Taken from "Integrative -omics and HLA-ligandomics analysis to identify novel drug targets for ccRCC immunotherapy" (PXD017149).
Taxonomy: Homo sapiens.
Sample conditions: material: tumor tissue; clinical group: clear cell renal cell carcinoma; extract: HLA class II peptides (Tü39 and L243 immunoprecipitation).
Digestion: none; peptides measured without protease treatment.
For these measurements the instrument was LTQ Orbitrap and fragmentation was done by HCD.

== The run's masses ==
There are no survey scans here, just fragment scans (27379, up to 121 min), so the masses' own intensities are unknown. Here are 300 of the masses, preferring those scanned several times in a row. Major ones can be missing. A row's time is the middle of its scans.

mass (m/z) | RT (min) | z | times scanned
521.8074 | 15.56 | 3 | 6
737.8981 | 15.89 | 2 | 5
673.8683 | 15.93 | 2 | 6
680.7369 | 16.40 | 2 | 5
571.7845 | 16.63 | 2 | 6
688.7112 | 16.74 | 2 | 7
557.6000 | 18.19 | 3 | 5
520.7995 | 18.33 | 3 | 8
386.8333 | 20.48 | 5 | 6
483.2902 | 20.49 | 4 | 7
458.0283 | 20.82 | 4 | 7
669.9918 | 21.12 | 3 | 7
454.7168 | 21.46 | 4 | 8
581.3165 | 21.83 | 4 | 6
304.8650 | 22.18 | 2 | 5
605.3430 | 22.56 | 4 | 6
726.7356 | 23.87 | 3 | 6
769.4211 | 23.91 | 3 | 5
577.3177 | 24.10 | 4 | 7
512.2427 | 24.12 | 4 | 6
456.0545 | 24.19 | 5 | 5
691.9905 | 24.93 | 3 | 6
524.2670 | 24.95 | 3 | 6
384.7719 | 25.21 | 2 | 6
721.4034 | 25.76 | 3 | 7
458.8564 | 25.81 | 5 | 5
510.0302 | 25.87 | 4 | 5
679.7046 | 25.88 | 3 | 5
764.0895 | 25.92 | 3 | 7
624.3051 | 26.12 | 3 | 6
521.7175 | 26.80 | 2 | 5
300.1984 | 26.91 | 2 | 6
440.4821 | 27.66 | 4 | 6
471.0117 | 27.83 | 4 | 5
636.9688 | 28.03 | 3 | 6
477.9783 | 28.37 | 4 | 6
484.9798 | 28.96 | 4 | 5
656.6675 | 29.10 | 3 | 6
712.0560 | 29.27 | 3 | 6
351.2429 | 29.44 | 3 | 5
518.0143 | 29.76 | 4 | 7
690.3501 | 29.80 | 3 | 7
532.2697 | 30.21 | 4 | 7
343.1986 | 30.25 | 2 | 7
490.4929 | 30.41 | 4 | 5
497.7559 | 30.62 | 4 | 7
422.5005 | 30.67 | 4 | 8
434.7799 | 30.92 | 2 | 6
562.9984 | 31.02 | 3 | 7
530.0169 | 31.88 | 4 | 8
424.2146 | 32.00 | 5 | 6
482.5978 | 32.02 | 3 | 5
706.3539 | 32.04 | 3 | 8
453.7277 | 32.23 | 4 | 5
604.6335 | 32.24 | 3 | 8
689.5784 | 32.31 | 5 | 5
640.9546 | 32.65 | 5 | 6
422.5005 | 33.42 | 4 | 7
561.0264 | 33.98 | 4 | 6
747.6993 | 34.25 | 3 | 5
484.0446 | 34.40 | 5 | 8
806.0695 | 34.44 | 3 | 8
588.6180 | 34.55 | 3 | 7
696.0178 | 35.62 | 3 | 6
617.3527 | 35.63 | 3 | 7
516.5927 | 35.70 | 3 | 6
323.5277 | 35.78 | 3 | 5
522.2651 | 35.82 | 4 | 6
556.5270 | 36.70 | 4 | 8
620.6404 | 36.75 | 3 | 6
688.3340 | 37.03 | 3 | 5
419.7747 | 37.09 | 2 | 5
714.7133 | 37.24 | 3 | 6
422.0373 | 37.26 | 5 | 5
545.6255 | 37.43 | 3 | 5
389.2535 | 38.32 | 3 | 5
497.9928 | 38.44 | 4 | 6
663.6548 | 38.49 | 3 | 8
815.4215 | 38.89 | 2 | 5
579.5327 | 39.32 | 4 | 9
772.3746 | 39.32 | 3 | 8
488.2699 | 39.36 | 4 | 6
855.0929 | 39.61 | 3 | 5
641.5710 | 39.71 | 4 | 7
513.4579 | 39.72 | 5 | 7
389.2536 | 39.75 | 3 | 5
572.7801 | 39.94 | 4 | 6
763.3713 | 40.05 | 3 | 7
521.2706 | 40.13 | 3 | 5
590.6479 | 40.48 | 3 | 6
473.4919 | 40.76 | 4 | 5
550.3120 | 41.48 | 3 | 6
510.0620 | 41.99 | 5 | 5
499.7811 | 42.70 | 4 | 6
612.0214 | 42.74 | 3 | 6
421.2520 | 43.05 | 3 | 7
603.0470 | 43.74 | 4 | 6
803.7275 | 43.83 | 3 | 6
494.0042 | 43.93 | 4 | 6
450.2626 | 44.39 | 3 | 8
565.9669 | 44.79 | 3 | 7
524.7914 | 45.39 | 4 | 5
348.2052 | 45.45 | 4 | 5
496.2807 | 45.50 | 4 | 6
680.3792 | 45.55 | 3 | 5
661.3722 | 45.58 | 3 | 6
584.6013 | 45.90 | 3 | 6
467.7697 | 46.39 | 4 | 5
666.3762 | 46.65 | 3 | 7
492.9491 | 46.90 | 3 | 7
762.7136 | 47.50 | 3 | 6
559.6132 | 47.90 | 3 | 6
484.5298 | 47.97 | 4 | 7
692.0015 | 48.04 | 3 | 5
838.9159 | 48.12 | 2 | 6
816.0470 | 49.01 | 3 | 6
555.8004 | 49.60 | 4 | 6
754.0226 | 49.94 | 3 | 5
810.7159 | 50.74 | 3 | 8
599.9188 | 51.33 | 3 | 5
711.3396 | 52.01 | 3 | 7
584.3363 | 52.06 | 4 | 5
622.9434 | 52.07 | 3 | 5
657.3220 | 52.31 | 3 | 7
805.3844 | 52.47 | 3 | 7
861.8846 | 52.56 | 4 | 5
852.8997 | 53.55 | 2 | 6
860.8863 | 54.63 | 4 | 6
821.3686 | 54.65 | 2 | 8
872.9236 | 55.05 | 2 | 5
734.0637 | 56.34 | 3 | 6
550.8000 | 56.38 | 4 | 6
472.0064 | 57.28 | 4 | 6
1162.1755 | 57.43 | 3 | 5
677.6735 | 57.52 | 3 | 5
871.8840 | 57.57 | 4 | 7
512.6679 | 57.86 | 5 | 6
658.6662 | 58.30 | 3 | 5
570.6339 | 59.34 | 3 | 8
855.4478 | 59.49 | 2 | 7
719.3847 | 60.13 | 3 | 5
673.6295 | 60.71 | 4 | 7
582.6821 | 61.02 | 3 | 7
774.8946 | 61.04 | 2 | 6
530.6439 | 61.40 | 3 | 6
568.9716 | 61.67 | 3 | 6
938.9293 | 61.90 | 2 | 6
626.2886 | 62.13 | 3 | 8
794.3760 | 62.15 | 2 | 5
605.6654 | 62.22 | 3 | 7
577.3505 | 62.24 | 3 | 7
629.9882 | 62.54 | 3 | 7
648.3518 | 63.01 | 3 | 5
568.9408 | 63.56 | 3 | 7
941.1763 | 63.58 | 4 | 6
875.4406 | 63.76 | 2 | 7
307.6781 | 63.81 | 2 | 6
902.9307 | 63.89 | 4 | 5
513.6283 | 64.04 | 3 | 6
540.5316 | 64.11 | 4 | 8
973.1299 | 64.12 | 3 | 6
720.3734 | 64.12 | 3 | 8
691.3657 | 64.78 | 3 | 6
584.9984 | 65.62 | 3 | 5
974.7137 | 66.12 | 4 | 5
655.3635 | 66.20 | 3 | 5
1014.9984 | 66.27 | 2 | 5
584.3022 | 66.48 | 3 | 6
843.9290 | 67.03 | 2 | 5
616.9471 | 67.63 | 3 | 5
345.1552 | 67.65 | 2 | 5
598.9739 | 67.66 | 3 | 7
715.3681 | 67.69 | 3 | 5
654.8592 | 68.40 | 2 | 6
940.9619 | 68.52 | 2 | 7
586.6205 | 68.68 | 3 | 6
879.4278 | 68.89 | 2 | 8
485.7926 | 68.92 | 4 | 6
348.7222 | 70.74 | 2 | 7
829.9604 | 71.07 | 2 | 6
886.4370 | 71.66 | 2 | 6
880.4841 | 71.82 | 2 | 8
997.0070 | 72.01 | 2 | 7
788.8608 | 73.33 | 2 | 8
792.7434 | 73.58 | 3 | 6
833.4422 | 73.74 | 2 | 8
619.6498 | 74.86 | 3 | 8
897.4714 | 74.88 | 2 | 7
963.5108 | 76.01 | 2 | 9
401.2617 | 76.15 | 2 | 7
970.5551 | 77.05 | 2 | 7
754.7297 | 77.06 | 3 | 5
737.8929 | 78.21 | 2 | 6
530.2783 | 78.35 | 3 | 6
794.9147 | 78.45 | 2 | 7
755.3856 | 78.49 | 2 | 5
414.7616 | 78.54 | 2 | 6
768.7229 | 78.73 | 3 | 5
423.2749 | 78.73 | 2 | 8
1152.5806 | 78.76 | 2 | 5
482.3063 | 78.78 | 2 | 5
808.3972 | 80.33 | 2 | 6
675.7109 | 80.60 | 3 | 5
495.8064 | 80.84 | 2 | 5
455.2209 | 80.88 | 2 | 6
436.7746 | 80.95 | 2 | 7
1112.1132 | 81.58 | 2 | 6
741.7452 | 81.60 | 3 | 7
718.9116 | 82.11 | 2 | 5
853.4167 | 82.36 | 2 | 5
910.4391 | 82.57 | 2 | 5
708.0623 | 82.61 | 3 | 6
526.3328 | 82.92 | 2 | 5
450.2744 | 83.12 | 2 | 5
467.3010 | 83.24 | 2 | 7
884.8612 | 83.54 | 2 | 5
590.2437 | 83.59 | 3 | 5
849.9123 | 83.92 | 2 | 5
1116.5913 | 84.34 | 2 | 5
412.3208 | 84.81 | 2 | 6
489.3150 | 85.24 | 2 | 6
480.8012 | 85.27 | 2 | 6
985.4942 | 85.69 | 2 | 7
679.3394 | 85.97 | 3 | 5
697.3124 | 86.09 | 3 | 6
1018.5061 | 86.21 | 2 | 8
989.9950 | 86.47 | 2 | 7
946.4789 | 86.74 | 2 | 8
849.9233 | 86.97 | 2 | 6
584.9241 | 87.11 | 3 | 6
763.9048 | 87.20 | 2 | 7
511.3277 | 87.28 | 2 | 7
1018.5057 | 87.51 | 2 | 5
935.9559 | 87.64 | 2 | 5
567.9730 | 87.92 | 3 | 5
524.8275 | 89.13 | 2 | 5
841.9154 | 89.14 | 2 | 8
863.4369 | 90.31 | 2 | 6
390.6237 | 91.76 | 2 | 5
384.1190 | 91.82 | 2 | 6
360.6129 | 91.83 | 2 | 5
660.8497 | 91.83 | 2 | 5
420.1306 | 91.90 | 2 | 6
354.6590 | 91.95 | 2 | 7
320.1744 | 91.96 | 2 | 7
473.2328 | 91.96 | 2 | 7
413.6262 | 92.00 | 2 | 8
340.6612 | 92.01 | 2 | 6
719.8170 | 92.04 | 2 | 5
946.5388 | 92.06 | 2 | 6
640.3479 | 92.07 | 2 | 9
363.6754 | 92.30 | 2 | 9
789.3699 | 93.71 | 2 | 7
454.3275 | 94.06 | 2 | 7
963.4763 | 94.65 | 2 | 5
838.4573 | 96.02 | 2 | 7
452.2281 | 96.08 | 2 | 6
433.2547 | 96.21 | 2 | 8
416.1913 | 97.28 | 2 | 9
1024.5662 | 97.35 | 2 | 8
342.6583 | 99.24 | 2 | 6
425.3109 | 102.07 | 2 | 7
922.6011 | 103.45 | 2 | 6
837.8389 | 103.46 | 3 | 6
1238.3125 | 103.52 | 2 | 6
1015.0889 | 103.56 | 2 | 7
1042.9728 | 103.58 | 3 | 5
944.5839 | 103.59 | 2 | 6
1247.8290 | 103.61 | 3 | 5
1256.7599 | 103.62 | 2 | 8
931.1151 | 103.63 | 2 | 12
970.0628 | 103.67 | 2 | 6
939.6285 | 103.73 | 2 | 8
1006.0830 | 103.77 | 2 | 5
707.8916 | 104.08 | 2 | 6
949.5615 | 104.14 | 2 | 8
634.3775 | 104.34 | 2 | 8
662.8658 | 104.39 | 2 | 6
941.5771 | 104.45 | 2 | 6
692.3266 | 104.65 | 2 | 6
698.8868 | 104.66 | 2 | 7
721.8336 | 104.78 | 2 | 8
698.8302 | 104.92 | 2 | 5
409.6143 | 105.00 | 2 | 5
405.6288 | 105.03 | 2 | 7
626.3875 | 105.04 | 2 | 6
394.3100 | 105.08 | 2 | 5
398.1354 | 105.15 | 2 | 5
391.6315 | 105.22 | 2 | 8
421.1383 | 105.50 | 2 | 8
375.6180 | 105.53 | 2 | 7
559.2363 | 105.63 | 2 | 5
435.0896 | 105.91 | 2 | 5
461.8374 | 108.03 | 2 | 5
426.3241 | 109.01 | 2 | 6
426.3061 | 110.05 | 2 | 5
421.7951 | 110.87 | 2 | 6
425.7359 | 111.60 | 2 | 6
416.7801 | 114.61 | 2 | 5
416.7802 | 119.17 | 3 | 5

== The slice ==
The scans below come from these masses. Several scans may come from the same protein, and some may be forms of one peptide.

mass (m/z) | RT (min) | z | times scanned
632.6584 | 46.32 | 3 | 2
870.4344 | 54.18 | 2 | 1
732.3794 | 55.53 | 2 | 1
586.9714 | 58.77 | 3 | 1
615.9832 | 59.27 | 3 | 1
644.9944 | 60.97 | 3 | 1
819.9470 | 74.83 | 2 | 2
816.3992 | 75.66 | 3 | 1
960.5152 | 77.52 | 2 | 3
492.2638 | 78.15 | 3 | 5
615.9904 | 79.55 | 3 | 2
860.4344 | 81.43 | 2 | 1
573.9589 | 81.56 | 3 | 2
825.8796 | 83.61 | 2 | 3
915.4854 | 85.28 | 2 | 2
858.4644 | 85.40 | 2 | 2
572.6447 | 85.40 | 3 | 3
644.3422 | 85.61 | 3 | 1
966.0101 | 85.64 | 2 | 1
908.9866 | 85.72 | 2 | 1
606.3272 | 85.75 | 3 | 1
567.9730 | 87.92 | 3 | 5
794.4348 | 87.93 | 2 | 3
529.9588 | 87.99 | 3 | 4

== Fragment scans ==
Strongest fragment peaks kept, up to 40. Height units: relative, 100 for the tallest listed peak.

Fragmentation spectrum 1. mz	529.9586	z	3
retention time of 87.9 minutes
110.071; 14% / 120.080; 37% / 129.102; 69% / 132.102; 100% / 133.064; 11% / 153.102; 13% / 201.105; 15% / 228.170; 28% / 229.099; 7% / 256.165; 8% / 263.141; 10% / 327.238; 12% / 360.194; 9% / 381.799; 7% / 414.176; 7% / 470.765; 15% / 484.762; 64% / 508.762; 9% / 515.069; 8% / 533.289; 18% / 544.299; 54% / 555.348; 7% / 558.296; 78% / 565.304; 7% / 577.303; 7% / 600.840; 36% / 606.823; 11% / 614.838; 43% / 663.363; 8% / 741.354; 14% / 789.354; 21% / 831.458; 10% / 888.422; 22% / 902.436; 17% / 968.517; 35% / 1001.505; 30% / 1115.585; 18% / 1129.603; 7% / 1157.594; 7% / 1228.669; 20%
Fragment matches: 132.10: y1 +L, 263.14: y2 +M, 360.19: y3 +P, 228.17: b2 +VK, 327.24: b3 +V, 555.35: b5 +LD, 831.46: b7 +FE, 968.52: b8 +H, 484.76: b8++, 1115.59: b9 +F, 558.30: b9++, 1228.67: b10 +L, 614.84: b10++, 663.36: b11++ +P, 201.11: PM-CO internal, 229.10: PM internal, 414.18: FEH internal, 110.07: imm(H), 120.08: imm(F)
Best candidate: VKVLDFEHFLPML - 99%
From: Myosin light polypeptide 6 (MYL6, P60660)

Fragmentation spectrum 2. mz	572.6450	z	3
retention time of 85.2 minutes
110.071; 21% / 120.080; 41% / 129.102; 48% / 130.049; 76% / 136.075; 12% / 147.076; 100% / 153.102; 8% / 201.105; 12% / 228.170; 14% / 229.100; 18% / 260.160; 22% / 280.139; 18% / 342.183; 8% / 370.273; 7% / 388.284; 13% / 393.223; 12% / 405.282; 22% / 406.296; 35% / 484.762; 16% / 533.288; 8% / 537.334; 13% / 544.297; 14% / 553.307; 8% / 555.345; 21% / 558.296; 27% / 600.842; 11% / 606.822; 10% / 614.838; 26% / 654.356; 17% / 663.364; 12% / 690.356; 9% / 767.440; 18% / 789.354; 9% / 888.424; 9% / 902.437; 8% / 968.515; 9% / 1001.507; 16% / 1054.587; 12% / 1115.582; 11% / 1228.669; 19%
Relative to scan 1, the neutral mass is about 128.06 Da heavier. Shared peaks include scan 1's b5, b8, b8++, b9, b9++, b10, b10++ and b11++. Moved by the same mass: that scan's y1 to 260.16 (y2 here).
Fragment matches: 147.08: y1 +Q, 260.16: y2 +L, 228.17: b2 +VK, 555.35: b5 +VLD, 968.52: b8 +FEH, 484.76: b8++, 1115.58: b9 +F, 558.30: b9++, 1228.67: b10 +L, 614.84: b10++, 663.36: b11++ +P, 130.05: y1-NH3, 537.33: b5-H2O, 654.36: b11-H2O++, 201.11: PM-CO internal, 229.10: PM internal, 342.18: LPM internal, 110.07: imm(H), 120.08: imm(F)
Best candidate: VKVLDFEHFLPMLQ - 99%
From: Myosin light polypeptide 6 (MYL6, P60660)

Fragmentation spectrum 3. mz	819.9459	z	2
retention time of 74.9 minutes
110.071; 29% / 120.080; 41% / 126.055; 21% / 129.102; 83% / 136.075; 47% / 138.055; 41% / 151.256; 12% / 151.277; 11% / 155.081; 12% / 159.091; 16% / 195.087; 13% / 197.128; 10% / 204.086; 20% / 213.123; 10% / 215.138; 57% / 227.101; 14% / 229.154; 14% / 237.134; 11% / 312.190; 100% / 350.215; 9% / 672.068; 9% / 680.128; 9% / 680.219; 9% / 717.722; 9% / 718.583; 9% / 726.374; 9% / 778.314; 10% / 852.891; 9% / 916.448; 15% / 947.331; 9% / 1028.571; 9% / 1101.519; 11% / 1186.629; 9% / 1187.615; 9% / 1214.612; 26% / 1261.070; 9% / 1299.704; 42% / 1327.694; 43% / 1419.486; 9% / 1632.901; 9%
Fragment matches: 215.14: y2 +PV, 312.19: y3 +P, 916.45: b8, 1101.52: b10 +AN, 1214.61: b11 +L, 1327.69: b12 +I, 197.13: y2-H2O, 1299.70: a12, 120.08: imm(F)
Best candidate: SPAFRIEDANLIPPV - 90%
From: Thrombospondin-1 (THBS1, P07996)

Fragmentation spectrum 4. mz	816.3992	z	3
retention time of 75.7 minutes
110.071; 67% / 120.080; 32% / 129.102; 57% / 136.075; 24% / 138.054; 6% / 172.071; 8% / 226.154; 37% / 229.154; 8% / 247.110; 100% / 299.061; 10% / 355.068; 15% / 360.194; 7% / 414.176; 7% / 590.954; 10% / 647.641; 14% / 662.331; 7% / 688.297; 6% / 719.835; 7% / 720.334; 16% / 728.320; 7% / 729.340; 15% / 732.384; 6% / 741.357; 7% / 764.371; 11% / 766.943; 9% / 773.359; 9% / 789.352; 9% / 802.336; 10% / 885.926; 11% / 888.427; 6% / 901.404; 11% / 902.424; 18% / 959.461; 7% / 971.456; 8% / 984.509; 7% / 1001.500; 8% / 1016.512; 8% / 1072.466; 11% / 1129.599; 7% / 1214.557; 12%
Fragment matches: 247.11: y2 +PM, 360.19: y3 +L, 773.36: y6 +EHF, 172.07: b2 +GN, 728.32: b7, 1072.47: b10 +MNV, 764.37: b14++, 902.42: b16++ +FE, 226.15: PK internal, 414.18: FEH internal, 688.30: PKSDEM internal, 110.07: imm(H), 120.08: imm(F)
Best candidate: GNPKSDEMNVKVLDFEHFLPM - 90%
From: Myosin light polypeptide 6 (MYL6, P60660)

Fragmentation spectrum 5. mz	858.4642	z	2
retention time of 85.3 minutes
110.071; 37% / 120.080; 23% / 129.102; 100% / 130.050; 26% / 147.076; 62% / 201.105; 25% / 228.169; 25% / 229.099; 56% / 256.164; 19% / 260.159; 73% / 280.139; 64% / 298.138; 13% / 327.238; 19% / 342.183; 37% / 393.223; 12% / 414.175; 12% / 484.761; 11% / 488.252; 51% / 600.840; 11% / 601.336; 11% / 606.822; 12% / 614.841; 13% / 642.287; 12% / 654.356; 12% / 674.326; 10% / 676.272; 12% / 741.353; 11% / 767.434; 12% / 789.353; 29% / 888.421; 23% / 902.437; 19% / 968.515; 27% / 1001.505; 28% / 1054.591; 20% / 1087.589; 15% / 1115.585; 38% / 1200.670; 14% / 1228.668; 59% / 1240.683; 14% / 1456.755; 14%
The same neutral mass as scan 2, in a different charge state and at about the same time. Shared peaks include that scan's b2, b8, b8++, b9, b10, b10++, y1 and y2.
Fragment matches: 147.08: y1 +Q, 260.16: y2 +L, 488.25: y4 +PM, 601.34: y5 +L, 228.17: b2 +VK, 327.24: b3 +V, 968.52: b8, 484.76: b8++, 1115.59: b9 +F, 1228.67: b10 +L, 614.84: b10++, 1456.76: b12 +PM, 130.05: y1-NH3, 654.36: b11-H2O++, 1087.59: a9, 1200.67: a10, 201.11: PM-CO internal, 229.10: PM internal, 342.18: LPM internal, 414.18: FEH internal, 110.07: imm(H), 120.08: imm(F)
Best candidate: VKVLDFEHFLPMLQ - 95%
From: Myosin light polypeptide 6 (MYL6, P60660)

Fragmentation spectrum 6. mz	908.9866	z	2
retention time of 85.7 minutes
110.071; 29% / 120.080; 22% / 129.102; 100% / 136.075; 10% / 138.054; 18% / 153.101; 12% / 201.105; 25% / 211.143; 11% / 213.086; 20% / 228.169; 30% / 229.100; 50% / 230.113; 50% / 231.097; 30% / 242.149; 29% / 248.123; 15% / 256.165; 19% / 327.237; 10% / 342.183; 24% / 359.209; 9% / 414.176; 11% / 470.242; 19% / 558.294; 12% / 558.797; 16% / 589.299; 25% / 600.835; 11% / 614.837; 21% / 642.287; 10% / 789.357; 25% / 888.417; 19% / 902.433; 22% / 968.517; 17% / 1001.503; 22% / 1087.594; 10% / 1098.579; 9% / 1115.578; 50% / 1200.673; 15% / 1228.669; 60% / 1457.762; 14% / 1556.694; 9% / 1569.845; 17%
Relative to scan 5, the neutral mass is about 101.04 Da heavier. The peaks in common include scan 5's b2, b3, b8, b9, b10 and b10++. Moved by the same mass: scan 5's y1 to 248.12 (y2 here), y4 to 589.30 (y5 here).
Fragment matches: 248.12: y2 +QT, 589.30: y5 +PML, 228.17: b2 +VK, 327.24: b3 +V, 968.52: b8, 1115.58: b9 +F, 558.29: b9++, 1228.67: b10 +L, 614.84: b10++, 1569.85: b13 +PML, 230.11: y2-H2O, 231.10: y2-NH3, 211.14: b2-NH3, 1087.59: a9, 1200.67: a10, 201.11: PM-CO internal, 229.10: PM internal, 242.15: LQ internal, 342.18: LPM internal, 414.18: FEH internal, 470.24: PMLQ internal, 110.07: imm(H), 120.08: imm(F), 558.80: b9++ 13C
Best candidate: VKVLDFEHFLPMLQT - 85%; alternatively something else - 15%
From: Myosin light polypeptide 6 (MYL6, P60660)

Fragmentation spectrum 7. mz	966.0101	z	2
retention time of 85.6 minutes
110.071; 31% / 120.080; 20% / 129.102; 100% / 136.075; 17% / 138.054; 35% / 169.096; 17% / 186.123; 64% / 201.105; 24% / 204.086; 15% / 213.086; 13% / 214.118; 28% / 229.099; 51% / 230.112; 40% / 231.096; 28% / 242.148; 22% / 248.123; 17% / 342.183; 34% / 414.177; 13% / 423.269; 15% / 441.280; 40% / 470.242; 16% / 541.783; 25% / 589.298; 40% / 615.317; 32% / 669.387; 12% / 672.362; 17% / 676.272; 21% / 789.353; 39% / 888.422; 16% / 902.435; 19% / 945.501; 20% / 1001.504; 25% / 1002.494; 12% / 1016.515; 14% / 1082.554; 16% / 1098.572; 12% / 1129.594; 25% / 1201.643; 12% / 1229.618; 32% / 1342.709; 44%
Relative to scan 6, the neutral mass is about 114.05 Da heavier. Shared peaks include scan 6's y2 and y5. Moved by the same mass, divided by the ion's charge: scan 6's b3 to 441.28 (b4 here), b8 to 1082.55 (b9 here), b9 to 1229.62 (b10 here), b9++ to 615.32 (b10++ here), b10 to 1342.71 (b11 here).
Fragment matches: 248.12: y2 +QT, 589.30: y5 +PML, 214.12: b2 +NV, 441.28: b4 +KV, 669.39: b6 +LD, 945.50: b8 +FE, 1082.55: b9 +H, 541.78: b9++, 1229.62: b10 +F, 615.32: b10++, 1342.71: b11 +L, 230.11: y2-H2O, 231.10: y2-NH3, 423.27: b4-H2O, 186.12: a2, 201.11: PM-CO internal, 229.10: PM internal, 242.15: LQ internal, 342.18: LPM internal, 414.18: FEH internal, 470.24: PMLQ internal, 110.07: imm(H), 120.08: imm(F)
Best candidate: NVKVLDFEHFLPMLQT - 99%
From: Myosin light polypeptide 6 (MYL6, P60660)

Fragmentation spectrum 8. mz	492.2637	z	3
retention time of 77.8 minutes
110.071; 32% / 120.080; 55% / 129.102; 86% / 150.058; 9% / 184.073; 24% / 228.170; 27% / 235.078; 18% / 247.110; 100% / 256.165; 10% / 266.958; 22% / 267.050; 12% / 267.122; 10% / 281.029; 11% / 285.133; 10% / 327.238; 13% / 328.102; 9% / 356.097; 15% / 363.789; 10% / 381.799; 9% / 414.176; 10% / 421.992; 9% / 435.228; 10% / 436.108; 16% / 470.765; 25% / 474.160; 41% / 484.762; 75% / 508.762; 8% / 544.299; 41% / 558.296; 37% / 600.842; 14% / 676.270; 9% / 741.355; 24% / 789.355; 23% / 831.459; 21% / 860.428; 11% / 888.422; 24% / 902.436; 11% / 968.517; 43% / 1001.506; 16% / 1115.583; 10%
Compared with scan 1, this peptide measures about 113.08 Da lighter. Shared peaks include that scan's b2, b3, b7, b8, b8++, b9 and b9++. Shifted by that mass: that scan's y2 to 150.06 (y1 here), y3 to 247.11 (y2 here).
Fragment matches: 150.06: y1 +M, 247.11: y2 +P, 228.17: b2 +VK, 327.24: b3 +V, 831.46: b7, 968.52: b8 +H, 484.76: b8++, 1115.58: b9 +F, 558.30: b9++, 285.13: HF internal, 414.18: FEH internal, 110.07: imm(H), 120.08: imm(F)
Best candidate: VKVLDFEHFLPM - 99%
From: Myosin light polypeptide 6 (MYL6, P60660)

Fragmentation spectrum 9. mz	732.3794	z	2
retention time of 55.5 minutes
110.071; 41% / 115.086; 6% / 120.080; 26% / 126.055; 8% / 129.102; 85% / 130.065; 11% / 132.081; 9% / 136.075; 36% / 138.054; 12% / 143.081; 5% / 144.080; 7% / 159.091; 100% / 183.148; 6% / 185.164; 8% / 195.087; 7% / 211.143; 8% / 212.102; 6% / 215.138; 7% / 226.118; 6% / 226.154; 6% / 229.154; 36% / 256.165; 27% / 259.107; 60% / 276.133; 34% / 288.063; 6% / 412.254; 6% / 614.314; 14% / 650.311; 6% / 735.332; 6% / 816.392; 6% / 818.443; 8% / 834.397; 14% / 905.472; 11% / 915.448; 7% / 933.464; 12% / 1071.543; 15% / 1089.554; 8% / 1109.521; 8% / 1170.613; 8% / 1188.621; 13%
Fragment matches: 276.13: y2 +WA, 1109.52: y10, 143.08: b2 +AA, 256.17: b3 +I, 412.25: b5 +VG, 818.44: b8 +YKD, 905.47: b9 +S, 1089.55: b11 +PS, 1188.62: b12 +V, 1071.54: b11-H2O, 1170.61: b12-H2O, 115.09: a2, 136.08: imm(Y), 159.09: imm(W)
Best candidate: AAIVGYKDSPSVWA - 99%
From: Profilin-1 (PFN1, P07737)

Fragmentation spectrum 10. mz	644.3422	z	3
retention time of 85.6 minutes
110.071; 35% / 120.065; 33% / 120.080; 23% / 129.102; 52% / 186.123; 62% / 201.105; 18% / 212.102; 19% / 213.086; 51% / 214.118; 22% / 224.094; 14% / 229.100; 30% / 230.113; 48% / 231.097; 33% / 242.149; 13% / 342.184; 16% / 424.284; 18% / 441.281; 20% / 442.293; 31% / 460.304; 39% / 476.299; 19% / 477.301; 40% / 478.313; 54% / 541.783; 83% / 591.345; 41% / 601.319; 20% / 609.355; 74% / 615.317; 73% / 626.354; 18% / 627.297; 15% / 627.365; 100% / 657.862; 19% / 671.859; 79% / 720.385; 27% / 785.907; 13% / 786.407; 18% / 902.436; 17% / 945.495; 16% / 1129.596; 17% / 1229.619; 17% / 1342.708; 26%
The same neutral mass as scan 7, in a different charge state and at about the same time. Shared peaks include that scan's b2, b4, b8, b9++, b10, b10++ and b11.
Fragment matches: 120.07: y1 +T, 214.12: b2 +NV, 441.28: b4 +KV, 945.50: b8, 541.78: b9++ +H, 1229.62: b10 +F, 615.32: b10++, 1342.71: b11 +L, 671.86: b11++, 720.39: b12++ +P, 785.91: b13++ +M, 230.11: y2-H2O, 231.10: y2-NH3, 186.12: a2, 201.11: PM-CO internal, 229.10: PM internal, 242.15: LQ internal, 342.18: LPM internal, 110.07: imm(H), 120.08: imm(F), 786.41: b13++ 13C
Best candidate: NVKVLDFEHFLPMLQT - 99%
From: Myosin light polypeptide 6 (MYL6, P60660)

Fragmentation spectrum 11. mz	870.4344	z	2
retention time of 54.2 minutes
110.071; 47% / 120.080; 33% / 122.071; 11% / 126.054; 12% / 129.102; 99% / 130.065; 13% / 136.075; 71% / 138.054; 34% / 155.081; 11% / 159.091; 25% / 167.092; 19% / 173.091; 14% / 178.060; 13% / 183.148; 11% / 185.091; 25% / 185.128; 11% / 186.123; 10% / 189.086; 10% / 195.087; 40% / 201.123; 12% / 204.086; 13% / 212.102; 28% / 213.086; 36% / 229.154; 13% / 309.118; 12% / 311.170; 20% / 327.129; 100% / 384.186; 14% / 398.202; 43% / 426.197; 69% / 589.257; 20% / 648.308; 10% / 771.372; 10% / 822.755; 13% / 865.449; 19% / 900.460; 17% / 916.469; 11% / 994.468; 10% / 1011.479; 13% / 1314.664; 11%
Fragment matches: 1314.66: y11, 213.09: b2 +DP, 327.13: b3 +N, 426.20: b4 +V, 589.26: b5 +Y, 173.09: y2-H2O, 309.12: b3-H2O, 771.37: b7-H2O, 185.09: a2, 398.20: a4, 311.17: PNV internal, 136.08: imm(Y)
Best candidate: DPNVYSIKYNNQLAT - 90%
From: Integrin alpha-V (ITGAV, P06756)

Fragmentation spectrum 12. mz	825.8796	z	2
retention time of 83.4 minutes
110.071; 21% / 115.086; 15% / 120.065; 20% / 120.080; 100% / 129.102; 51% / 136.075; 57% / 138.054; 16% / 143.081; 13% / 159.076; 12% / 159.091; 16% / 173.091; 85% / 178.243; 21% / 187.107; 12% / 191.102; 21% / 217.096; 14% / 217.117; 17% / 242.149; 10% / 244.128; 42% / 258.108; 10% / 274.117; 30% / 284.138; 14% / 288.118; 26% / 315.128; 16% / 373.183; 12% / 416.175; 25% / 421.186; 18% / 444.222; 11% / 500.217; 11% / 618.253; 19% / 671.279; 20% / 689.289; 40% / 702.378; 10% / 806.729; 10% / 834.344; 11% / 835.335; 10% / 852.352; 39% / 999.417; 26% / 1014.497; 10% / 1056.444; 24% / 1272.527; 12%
Fragment matches: 120.07: y1 +T, 191.10: y2 +A, 159.08: b2 +TG, 288.12: b3 +E, 416.18: b4 +Q, 618.25: b6 +MA, 689.29: b7 +A, 852.35: b8 +Y, 999.42: b9 +F, 1056.44: b10 +G, 173.09: y2-H2O, 244.13: y3-H2O, 671.28: b7-H2O, 834.34: b8-H2O, 1272.53: b12-H2O, 115.09: AA-CO internal, 143.08: AA internal, 187.11: SV internal, 242.15: VAA internal, 258.11: EQ internal, 315.13: GEQ internal, 120.08: imm(F), 136.08: imm(Y)
Best candidate: TGEQMAAYFGFSVAAT - 99%
From: Integrin alpha-V (ITGAV, P06756)

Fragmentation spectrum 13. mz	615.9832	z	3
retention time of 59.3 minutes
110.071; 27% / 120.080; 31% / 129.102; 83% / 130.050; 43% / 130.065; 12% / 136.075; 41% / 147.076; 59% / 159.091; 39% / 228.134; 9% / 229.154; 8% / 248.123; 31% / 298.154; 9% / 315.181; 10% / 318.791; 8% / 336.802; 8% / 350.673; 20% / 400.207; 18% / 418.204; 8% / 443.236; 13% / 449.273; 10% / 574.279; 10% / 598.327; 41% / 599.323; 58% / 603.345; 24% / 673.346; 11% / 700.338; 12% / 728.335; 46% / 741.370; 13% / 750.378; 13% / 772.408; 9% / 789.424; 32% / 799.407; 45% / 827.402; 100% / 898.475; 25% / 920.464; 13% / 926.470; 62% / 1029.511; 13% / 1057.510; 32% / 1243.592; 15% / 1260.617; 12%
Fragment matches: 147.08: y1 +Q, 248.12: y2 +T, 603.35: y5 +KQV, 789.42: y6 +W, 920.46: y7 +M, 418.20: b4, 728.34: b6 +FY, 827.40: b7 +V, 926.47: b8 +V, 1057.51: b9 +M, 1243.59: b10 +W, 750.38: b12++ +KQ, 130.05: y1-NH3, 741.37: b12-H2O++, 700.34: a6, 799.41: a7, 898.48: a8, 1029.51: a9, 228.13: QV internal, 315.18: WK internal, 443.24: WKQ internal, 574.28: MWKQ internal, 120.08: imm(F), 136.08: imm(Y), 159.09: imm(W)
Best candidate: SSSRFYVVMWKQVTQ - 99%
From: Thrombospondin-1 (THBS1, P07996) (or a close relative)

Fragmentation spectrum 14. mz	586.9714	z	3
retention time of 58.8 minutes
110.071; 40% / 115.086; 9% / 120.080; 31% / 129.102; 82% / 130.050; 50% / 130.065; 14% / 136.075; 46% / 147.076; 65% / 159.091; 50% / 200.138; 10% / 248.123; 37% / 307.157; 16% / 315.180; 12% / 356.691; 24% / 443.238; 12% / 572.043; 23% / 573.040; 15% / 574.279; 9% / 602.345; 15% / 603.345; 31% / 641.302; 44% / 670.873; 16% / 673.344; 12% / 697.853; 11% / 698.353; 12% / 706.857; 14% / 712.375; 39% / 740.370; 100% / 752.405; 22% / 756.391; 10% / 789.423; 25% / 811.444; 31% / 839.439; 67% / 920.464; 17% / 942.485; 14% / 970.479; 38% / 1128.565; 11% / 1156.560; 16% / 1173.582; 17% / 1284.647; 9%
Relative to scan 13, the neutral mass is about 87.04 Da lighter. Shared peaks include that scan's y1, y2, y5, y6 and y7. Shifted by that mass: scan 13's b6 to 641.30 (b5 here), b7 to 740.37 (b6 here), b8 to 839.44 (b7 here), b9 to 970.48 (b8 here), b10 to 1156.56 (b9 here).
Fragment matches: 147.08: y1 +Q, 248.12: y2 +T, 603.35: y5 +KQV, 789.42: y6 +W, 920.46: y7 +M, 641.30: b5, 740.37: b6 +V, 839.44: b7 +V, 970.48: b8 +M, 1156.56: b9 +W, 1284.65: b10 +K, 706.86: b11++ +Q, 756.39: b12++ +V, 130.05: y1-NH3, 697.85: b11-H2O++, 698.35: b11-NH3++, 712.38: a6, 811.44: a7, 942.49: a8, 1128.57: a9, 315.18: WK internal, 443.24: WKQ internal, 574.28: MWKQ internal, 120.08: imm(F), 136.08: imm(Y), 159.09: imm(W)
Best candidate: SSRFYVVMWKQVTQ - 99%
From: Thrombospondin-1 (THBS1, P07996) (or a close relative)

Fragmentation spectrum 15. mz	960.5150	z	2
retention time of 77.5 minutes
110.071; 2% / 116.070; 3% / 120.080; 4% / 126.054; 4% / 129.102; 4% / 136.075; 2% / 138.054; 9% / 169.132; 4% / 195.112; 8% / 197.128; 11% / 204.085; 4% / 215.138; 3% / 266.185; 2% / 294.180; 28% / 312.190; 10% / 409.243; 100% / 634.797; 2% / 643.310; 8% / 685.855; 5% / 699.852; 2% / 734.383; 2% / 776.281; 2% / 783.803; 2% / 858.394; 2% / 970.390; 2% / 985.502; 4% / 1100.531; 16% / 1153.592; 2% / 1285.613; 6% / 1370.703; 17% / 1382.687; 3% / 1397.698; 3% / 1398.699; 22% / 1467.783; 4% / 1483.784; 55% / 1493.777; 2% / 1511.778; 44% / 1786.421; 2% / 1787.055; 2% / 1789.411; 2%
Fragment matches: 116.07: y1 +P, 215.14: y2 +V, 312.19: y3 +P, 409.24: y4 +P, 985.50: b9, 1100.53: b10 +D, 1285.61: b12 +AN, 643.31: b12++, 1398.70: b13 +L, 699.85: b13++, 1511.78: b14 +I, 197.13: y2-H2O, 294.18: y3-H2O, 634.80: b12-NH3++, 1493.78: b14-H2O, 1370.70: a13, 1483.78: a14, 195.11: PP internal, 120.08: imm(F)
Best candidate: PSSPAFRIEDANLIPPVP - 90%
From: Thrombospondin-1 (THBS1, P07996)

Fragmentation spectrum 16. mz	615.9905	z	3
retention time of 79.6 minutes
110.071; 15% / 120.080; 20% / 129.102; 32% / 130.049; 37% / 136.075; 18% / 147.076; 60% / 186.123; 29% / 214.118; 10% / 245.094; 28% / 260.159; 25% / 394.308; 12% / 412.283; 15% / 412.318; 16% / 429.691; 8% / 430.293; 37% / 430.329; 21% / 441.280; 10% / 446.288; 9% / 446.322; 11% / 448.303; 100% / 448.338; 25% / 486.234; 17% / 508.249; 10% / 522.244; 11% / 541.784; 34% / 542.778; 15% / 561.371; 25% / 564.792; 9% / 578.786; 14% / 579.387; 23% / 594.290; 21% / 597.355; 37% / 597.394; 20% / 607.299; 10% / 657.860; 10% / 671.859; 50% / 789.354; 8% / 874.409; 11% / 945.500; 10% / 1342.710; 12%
Compared with scan 10, this peptide measures about 85.06 Da lighter. The peaks in common include scan 10's b2, b4, b8, b9++, b11 and b11++.
Fragment matches: 147.08: y1 +Q, 260.16: y2 +L, 214.12: b2 +NV, 441.28: b4 +KV, 945.50: b8, 541.78: b9++ +H, 1342.71: b11 +FL, 671.86: b11++, 130.05: y1-NH3, 486.23: y4-H2O, 186.12: a2, 110.07: imm(H), 120.08: imm(F)
Best candidate: NVKVLDFEHFLPM(ox)LQ - 98%
From: Myosin light polypeptide 6 (MYL6, P60660)

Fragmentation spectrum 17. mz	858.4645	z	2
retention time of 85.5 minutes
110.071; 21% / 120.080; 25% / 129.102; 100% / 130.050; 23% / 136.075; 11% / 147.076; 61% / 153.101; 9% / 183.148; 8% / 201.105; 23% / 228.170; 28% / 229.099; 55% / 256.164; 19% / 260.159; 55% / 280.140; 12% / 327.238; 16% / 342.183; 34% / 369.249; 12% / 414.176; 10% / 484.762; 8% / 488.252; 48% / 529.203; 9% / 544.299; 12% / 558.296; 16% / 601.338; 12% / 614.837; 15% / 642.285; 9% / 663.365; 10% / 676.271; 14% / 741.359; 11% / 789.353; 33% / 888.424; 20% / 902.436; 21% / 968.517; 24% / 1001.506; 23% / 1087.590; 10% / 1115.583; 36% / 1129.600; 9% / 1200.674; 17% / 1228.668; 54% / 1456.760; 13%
The same precursor as scan 5 and at about the same time. Recurring here: that scan's b9, b10, b10++, b12, y1, y2, y4 and y5.
Fragment matches: 147.08: y1 +Q, 260.16: y2 +L, 488.25: y4 +PM, 601.34: y5 +L, 228.17: b2 +VK, 327.24: b3 +V, 968.52: b8, 484.76: b8++, 1115.58: b9 +F, 558.30: b9++, 1228.67: b10 +L, 614.84: b10++, 663.37: b11++ +P, 1456.76: b12 +M, 130.05: y1-NH3, 1087.59: a9, 1200.67: a10, 201.11: PM-CO internal, 229.10: PM internal, 342.18: LPM internal, 414.18: FEH internal, 529.20: DFEH internal, 110.07: imm(H), 120.08: imm(F)
Best candidate: VKVLDFEHFLPMLQ - 95%
From: Myosin light polypeptide 6 (MYL6, P60660)

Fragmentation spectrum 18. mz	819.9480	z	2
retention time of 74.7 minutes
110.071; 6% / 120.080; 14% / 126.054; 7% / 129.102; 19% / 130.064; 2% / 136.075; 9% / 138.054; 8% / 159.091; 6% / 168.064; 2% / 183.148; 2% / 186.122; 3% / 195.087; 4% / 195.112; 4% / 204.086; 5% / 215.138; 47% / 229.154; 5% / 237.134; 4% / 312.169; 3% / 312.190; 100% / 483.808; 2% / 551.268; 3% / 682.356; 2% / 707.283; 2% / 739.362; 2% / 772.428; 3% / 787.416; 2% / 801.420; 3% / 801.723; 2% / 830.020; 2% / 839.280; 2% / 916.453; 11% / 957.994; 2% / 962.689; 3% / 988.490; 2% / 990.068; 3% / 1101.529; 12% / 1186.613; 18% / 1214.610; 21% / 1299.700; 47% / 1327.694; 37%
The same precursor as scan 3 and at about the same time. The peaks in common include scan 3's b8, b10, b11, b12, y2 and y3.
Fragment matches: 215.14: y2 +PV, 312.19: y3 +P, 801.42: b7, 916.45: b8 +D, 1101.53: b10 +AN, 551.27: b10++, 1214.61: b11 +L, 1327.69: b12 +I, 1186.61: a11, 1299.70: a12, 195.11: PP internal, 120.08: imm(F)
Best candidate: SPAFRIEDANLIPPV - 90%
From: Thrombospondin-1 (THBS1, P07996)

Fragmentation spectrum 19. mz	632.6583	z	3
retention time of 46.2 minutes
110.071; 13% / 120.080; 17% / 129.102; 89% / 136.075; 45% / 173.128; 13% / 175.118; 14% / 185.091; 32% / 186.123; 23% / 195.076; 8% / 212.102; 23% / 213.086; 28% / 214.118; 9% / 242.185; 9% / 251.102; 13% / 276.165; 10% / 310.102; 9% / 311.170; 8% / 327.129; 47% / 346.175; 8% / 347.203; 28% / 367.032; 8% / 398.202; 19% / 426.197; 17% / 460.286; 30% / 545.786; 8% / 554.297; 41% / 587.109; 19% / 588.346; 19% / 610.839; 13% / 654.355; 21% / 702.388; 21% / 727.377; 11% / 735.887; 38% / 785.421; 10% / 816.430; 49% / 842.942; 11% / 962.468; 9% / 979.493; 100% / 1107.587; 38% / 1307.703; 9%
Compared with scan 11, this peptide measures about 156.10 Da heavier. The peaks in common include scan 11's b2, b3 and b4.
Fragment matches: 175.12: y1 +R, 276.17: y2 +T, 347.20: y3 +A, 460.29: y4 +L, 588.35: y5 +Q, 702.39: y6 +N, 816.43: y7 +N, 979.49: y8 +Y, 1107.59: y9 +K, 554.30: y9++, 610.84: y10++ +I, 1307.70: y11 +S, 654.36: y11++, 735.89: y12++ +Y, 785.42: y13++ +V, 213.09: b2 +DP, 327.13: b3 +N, 426.20: b4 +V, 962.47: y8-NH3, 545.79: y9-NH3++, 727.38: y12-NH3++, 195.08: b2-H2O, 310.10: b3-NH3, 185.09: a2, 398.20: a4, 186.12: NV-CO internal, 212.10: PN internal, 214.12: NV internal, 242.19: IK internal, 251.10: YS internal, 311.17: PNV internal, 136.08: imm(Y)
Best candidate: DPNVYSIKYNNQLATR - 99%
From: Integrin alpha-V (ITGAV, P06756)

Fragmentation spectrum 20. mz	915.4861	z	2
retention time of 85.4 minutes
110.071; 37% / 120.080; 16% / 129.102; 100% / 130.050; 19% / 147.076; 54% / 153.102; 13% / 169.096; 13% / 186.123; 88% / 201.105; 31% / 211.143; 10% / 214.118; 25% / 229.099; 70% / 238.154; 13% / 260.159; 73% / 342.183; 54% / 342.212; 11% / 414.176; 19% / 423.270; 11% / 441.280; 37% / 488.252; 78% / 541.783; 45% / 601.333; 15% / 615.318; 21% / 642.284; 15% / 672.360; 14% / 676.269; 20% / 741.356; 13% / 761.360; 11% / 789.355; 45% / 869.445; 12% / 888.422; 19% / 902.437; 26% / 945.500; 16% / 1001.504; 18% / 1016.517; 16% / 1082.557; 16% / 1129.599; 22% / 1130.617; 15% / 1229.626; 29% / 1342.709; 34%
Against scan 16, this peptide measures about 15.99 Da lighter. Shared peaks include scan 16's b2, b4, b8, b9++, b11, y1 and y2.
Fragment matches: 147.08: y1 +Q, 260.16: y2 +L, 488.25: y4 +PM, 601.33: y5 +L, 214.12: b2 +NV, 342.21: b3 +K, 441.28: b4 +V, 945.50: b8, 1082.56: b9 +H, 541.78: b9++, 1229.63: b10 +F, 615.32: b10++, 1342.71: b11 +L, 130.05: y1-NH3, 423.27: b4-H2O, 186.12: a2, 201.11: PM-CO internal, 211.14: LP internal, 229.10: PM internal, 342.18: LPM internal, 414.18: FEH internal, 110.07: imm(H), 120.08: imm(F)
Best candidate: NVKVLDFEHFLPMLQ - 99%
From: Myosin light polypeptide 6 (MYL6, P60660)

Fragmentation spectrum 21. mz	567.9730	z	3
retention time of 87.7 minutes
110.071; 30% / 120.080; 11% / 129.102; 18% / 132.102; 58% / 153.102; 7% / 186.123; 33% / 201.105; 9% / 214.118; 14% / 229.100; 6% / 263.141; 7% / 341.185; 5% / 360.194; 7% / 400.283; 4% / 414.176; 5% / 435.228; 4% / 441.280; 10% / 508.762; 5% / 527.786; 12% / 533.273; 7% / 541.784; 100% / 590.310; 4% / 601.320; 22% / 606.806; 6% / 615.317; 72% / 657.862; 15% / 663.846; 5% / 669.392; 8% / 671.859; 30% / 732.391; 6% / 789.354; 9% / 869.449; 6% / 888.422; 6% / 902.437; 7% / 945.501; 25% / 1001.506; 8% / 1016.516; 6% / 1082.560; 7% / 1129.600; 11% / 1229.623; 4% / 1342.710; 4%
Compared with scan 1, this peptide measures about 114.04 Da heavier. Recurring here: that scan's y1, y2 and y3. Shifted by that mass, divided by the ion's charge: scan 1's b3 to 441.28 (b4 here), b5 to 669.39 (b6 here), b7 to 945.50 (b8 here), b8 to 1082.56 (b9 here), b8++ to 541.78 (b9++ here).
Fragment matches: 132.10: y1 +L, 263.14: y2 +M, 360.19: y3 +P, 214.12: b2 +NV, 441.28: b4 +KV, 669.39: b6 +LD, 945.50: b8 +FE, 1082.56: b9 +H, 541.78: b9++, 1229.62: b10 +F, 615.32: b10++, 1342.71: b11 +L, 671.86: b11++, 533.27: b9-NH3++, 606.81: b10-NH3++, 186.12: a2, 201.11: PM-CO internal, 229.10: PM internal, 414.18: FEH internal, 110.07: imm(H), 120.08: imm(F)
Best candidate: NVKVLDFEHFLPML - 99%
From: Myosin light polypeptide 6 (MYL6, P60660)

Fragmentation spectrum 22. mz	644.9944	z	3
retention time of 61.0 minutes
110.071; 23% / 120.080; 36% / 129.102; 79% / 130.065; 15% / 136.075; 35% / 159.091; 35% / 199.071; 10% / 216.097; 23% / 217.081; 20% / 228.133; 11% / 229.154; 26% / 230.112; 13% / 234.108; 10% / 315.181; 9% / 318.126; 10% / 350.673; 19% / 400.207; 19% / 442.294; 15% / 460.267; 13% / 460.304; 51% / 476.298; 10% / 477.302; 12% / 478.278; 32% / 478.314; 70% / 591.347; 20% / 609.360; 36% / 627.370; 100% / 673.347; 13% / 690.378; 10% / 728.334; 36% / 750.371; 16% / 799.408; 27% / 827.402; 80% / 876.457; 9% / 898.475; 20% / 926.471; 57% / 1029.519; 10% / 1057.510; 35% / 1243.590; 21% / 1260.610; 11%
Compared with scan 13, the neutral mass is about 87.03 Da heavier. Recurring here: scan 13's b6, b7, b8, b9, b10 and b12++. Moved by the same mass: that scan's y1 to 234.11 (y2 here), y5 to 690.38 (y6 here), y6 to 876.46 (y7 here).
Fragment matches: 234.11: y2 +QS, 690.38: y6, 876.46: y7 +W, 728.33: b6, 827.40: b7 +V, 926.47: b8 +V, 1057.51: b9 +M, 1243.59: b10 +W, 750.37: b12++ +KQ, 216.10: y2-H2O, 217.08: y2-NH3, 318.13: y3-NH3, 673.35: y6-NH3, 799.41: a7, 898.48: a8, 1029.52: a9, 228.13: QV internal, 230.11: TQ internal, 315.18: WK internal, 120.08: imm(F), 136.08: imm(Y), 159.09: imm(W)
Best candidate: SSSRFYVVMWKQVTQS - 90%
From: Thrombospondin-1 (THBS1, P07996)

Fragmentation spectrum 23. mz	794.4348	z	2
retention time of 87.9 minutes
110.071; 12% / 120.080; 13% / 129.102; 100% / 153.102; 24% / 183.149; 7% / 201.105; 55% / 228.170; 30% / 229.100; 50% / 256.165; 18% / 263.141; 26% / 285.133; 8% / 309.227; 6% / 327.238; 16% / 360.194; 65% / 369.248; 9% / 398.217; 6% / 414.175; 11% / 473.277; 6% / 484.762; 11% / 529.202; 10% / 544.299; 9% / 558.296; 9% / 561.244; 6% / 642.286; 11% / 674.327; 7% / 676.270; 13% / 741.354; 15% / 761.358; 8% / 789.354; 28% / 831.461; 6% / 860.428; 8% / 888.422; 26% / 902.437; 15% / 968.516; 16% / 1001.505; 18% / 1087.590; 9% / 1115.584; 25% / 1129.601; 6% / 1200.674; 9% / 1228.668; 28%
The same neutral mass as scan 1, in a different charge state and at about the same time. Shared peaks include that scan's b7, b8, b8++, b9, b9++, b10, y2 and y3.
Fragment matches: 263.14: y2 +ML, 360.19: y3 +P, 473.28: y4 +L, 228.17: b2 +VK, 327.24: b3 +V, 831.46: b7, 968.52: b8 +H, 484.76: b8++, 1115.58: b9 +F, 558.30: b9++, 1228.67: b10 +L, 309.23: b3-H2O, 1087.59: a9, 1200.67: a10, 398.22: HFL internal, 414.18: FEH internal, 529.20: DFEH internal, 561.24: FEHF internal, 110.07: imm(H), 120.08: imm(F)
Best candidate: VKVLDFEHFLPML - 98%
From: Myosin light polypeptide 6 (MYL6, P60660)

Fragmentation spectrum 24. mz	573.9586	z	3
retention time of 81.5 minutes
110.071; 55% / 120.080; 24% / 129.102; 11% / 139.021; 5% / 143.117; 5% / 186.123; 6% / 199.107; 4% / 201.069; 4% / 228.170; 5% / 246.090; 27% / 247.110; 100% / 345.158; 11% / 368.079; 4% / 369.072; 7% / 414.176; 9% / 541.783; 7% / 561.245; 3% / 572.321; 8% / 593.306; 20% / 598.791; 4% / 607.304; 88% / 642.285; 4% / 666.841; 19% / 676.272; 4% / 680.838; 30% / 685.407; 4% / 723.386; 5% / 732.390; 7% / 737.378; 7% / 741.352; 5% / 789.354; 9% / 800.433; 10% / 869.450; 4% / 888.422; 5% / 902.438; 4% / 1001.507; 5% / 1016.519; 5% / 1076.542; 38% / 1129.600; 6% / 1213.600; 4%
Against scan 8, this peptide measures about 245.08 Da heavier. Shared peaks include scan 8's y2. Shifted by that mass, divided by the ion's charge: scan 8's b3 to 572.32 (b5 here), b7 to 1076.54 (b9 here), b8 to 1213.60 (b10 here), b8++ to 607.30 (b10++ here), b9++ to 680.84 (b11++ here).
Fragment matches: 247.11: y2 +PM, 246.09: b2 +MN, 345.16: b3 +V, 572.32: b5 +KV, 685.41: b6 +L, 800.43: b7 +D, 1076.54: b9 +FE, 1213.60: b10 +H, 607.30: b10++, 680.84: b11++ +F, 737.38: b12++ +L, 598.79: b10-NH3++, 228.17: VK internal, 414.18: FEH internal, 561.25: FEHF internal, 110.07: imm(H), 120.08: imm(F)
Best candidate: MNVKVLDFEHFLPM - 99%
From: Myosin light polypeptide 6 (MYL6, P60660)

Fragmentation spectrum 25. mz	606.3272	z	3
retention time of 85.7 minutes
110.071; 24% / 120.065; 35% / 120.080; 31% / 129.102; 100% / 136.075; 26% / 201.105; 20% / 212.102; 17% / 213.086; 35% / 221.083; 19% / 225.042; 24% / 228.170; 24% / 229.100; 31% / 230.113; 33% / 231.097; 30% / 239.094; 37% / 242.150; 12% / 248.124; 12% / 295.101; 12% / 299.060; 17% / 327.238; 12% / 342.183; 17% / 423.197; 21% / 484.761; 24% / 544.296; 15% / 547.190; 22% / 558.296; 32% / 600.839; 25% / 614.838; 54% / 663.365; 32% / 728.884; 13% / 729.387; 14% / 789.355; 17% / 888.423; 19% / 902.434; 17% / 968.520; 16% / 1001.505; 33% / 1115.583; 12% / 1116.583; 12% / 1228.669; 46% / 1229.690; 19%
Same neutral mass as scan 6, at another charge and at about the same time. Recurring here: scan 6's b2, b3, b8, b9, b9++, b10, b10++ and y2.
Fragment matches: 120.07: y1 +T, 248.12: y2 +Q, 228.17: b2 +VK, 327.24: b3 +V, 968.52: b8, 484.76: b8++, 1115.58: b9 +F, 558.30: b9++, 1228.67: b10 +L, 614.84: b10++, 663.37: b11++ +P, 728.88: b12++ +M, 230.11: y2-H2O, 231.10: y2-NH3, 201.11: PM-CO internal, 229.10: PM internal, 242.15: LQ internal, 342.18: LPM internal, 110.07: imm(H), 120.08: imm(F), 729.39: b12++ 13C, 1116.58: b9 13C
Best candidate: VKVLDFEHFLPMLQT - 99%
From: Myosin light polypeptide 6 (MYL6, P60660)

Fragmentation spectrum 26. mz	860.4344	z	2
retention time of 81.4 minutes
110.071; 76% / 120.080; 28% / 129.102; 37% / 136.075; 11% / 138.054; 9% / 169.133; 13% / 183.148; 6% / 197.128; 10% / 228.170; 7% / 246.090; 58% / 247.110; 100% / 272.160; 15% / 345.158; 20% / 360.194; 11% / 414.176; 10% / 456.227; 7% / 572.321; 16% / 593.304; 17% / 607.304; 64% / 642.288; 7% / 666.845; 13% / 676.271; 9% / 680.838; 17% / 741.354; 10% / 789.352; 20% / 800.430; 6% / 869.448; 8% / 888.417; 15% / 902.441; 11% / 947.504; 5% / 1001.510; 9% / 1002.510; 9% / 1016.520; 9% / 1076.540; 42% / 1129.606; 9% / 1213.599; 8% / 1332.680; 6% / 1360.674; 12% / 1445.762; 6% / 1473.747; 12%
The same neutral mass as scan 24, in a different charge state and at about the same time. Shared peaks include that scan's b3, b5, b7, b9, b10, b10++, b11++ and y2.
Fragment matches: 247.11: y2 +PM, 360.19: y3 +L, 246.09: b2 +MN, 345.16: b3 +V, 572.32: b5 +KV, 800.43: b7 +LD, 947.50: b8 +F, 1076.54: b9 +E, 1213.60: b10 +H, 607.30: b10++, 1360.67: b11 +F, 680.84: b11++, 1473.75: b12 +L, 456.23: b4-NH3, 1332.68: a11, 1445.76: a12, 228.17: VK internal, 414.18: FEH internal, 110.07: imm(H), 120.08: imm(F)
Best candidate: MNVKVLDFEHFLPM - 99%
From: Myosin light polypeptide 6 (MYL6, P60660)

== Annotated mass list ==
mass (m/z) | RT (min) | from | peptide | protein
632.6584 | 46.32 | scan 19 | DPNVYSIKYNNQLATR | ITGAV
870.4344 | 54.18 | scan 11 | DPNVYSIKYNNQLAT | ITGAV
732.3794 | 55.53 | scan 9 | AAIVGYKDSPSVWA | PFN1
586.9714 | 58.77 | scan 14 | SSRFYVVMWKQVTQ | THBS1 (or a close relative)
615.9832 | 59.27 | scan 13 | SSSRFYVVMWKQVTQ | THBS1 (or a close relative)
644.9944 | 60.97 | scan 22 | SSSRFYVVMWKQVTQS | THBS1
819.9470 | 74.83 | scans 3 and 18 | SPAFRIEDANLIPPV | THBS1
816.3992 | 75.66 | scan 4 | GNPKSDEMNVKVLDFEHFLPM | MYL6
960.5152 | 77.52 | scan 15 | PSSPAFRIEDANLIPPVP | THBS1
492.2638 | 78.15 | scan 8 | VKVLDFEHFLPM | MYL6
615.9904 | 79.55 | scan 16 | NVKVLDFEHFLPM(ox)LQ | MYL6
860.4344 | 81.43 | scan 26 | MNVKVLDFEHFLPM | MYL6
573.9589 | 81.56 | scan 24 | MNVKVLDFEHFLPM | MYL6
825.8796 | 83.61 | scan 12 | TGEQMAAYFGFSVAAT | ITGAV
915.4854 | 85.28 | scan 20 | NVKVLDFEHFLPMLQ | MYL6
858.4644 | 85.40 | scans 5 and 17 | VKVLDFEHFLPMLQ | MYL6
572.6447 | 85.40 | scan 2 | VKVLDFEHFLPMLQ | MYL6
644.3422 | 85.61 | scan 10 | NVKVLDFEHFLPMLQT | MYL6
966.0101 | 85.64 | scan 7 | NVKVLDFEHFLPMLQT | MYL6
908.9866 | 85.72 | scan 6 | VKVLDFEHFLPMLQT | MYL6
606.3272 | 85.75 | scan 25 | VKVLDFEHFLPMLQT | MYL6
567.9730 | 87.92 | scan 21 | NVKVLDFEHFLPML | MYL6
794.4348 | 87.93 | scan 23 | VKVLDFEHFLPML | MYL6
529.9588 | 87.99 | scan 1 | VKVLDFEHFLPML | MYL6

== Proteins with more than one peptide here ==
- Scans 1, 2, 4, 5, 6, 7, 8, 10, 16, 17, 20, 21, 23, 24, 25 and 26: 9 peptides of Myosin light polypeptide 6 (MYL6, P60660). These scans cover residues 53-76 of its 151 residues.
- Scans 3, 13, 14, 15, 18 and 22: 5 peptides of Thrombospondin-1 (THBS1, P07996). These scans cover residues 54-71 and 1031-1046 of its 1170 residues. 2 of the peptides could also come from a close relative.
- Scans 11, 12 and 19: 3 peptides of Integrin alpha-V (ITGAV, P06756). These scans cover residues 226-241 and 298-313 of its 1048 residues.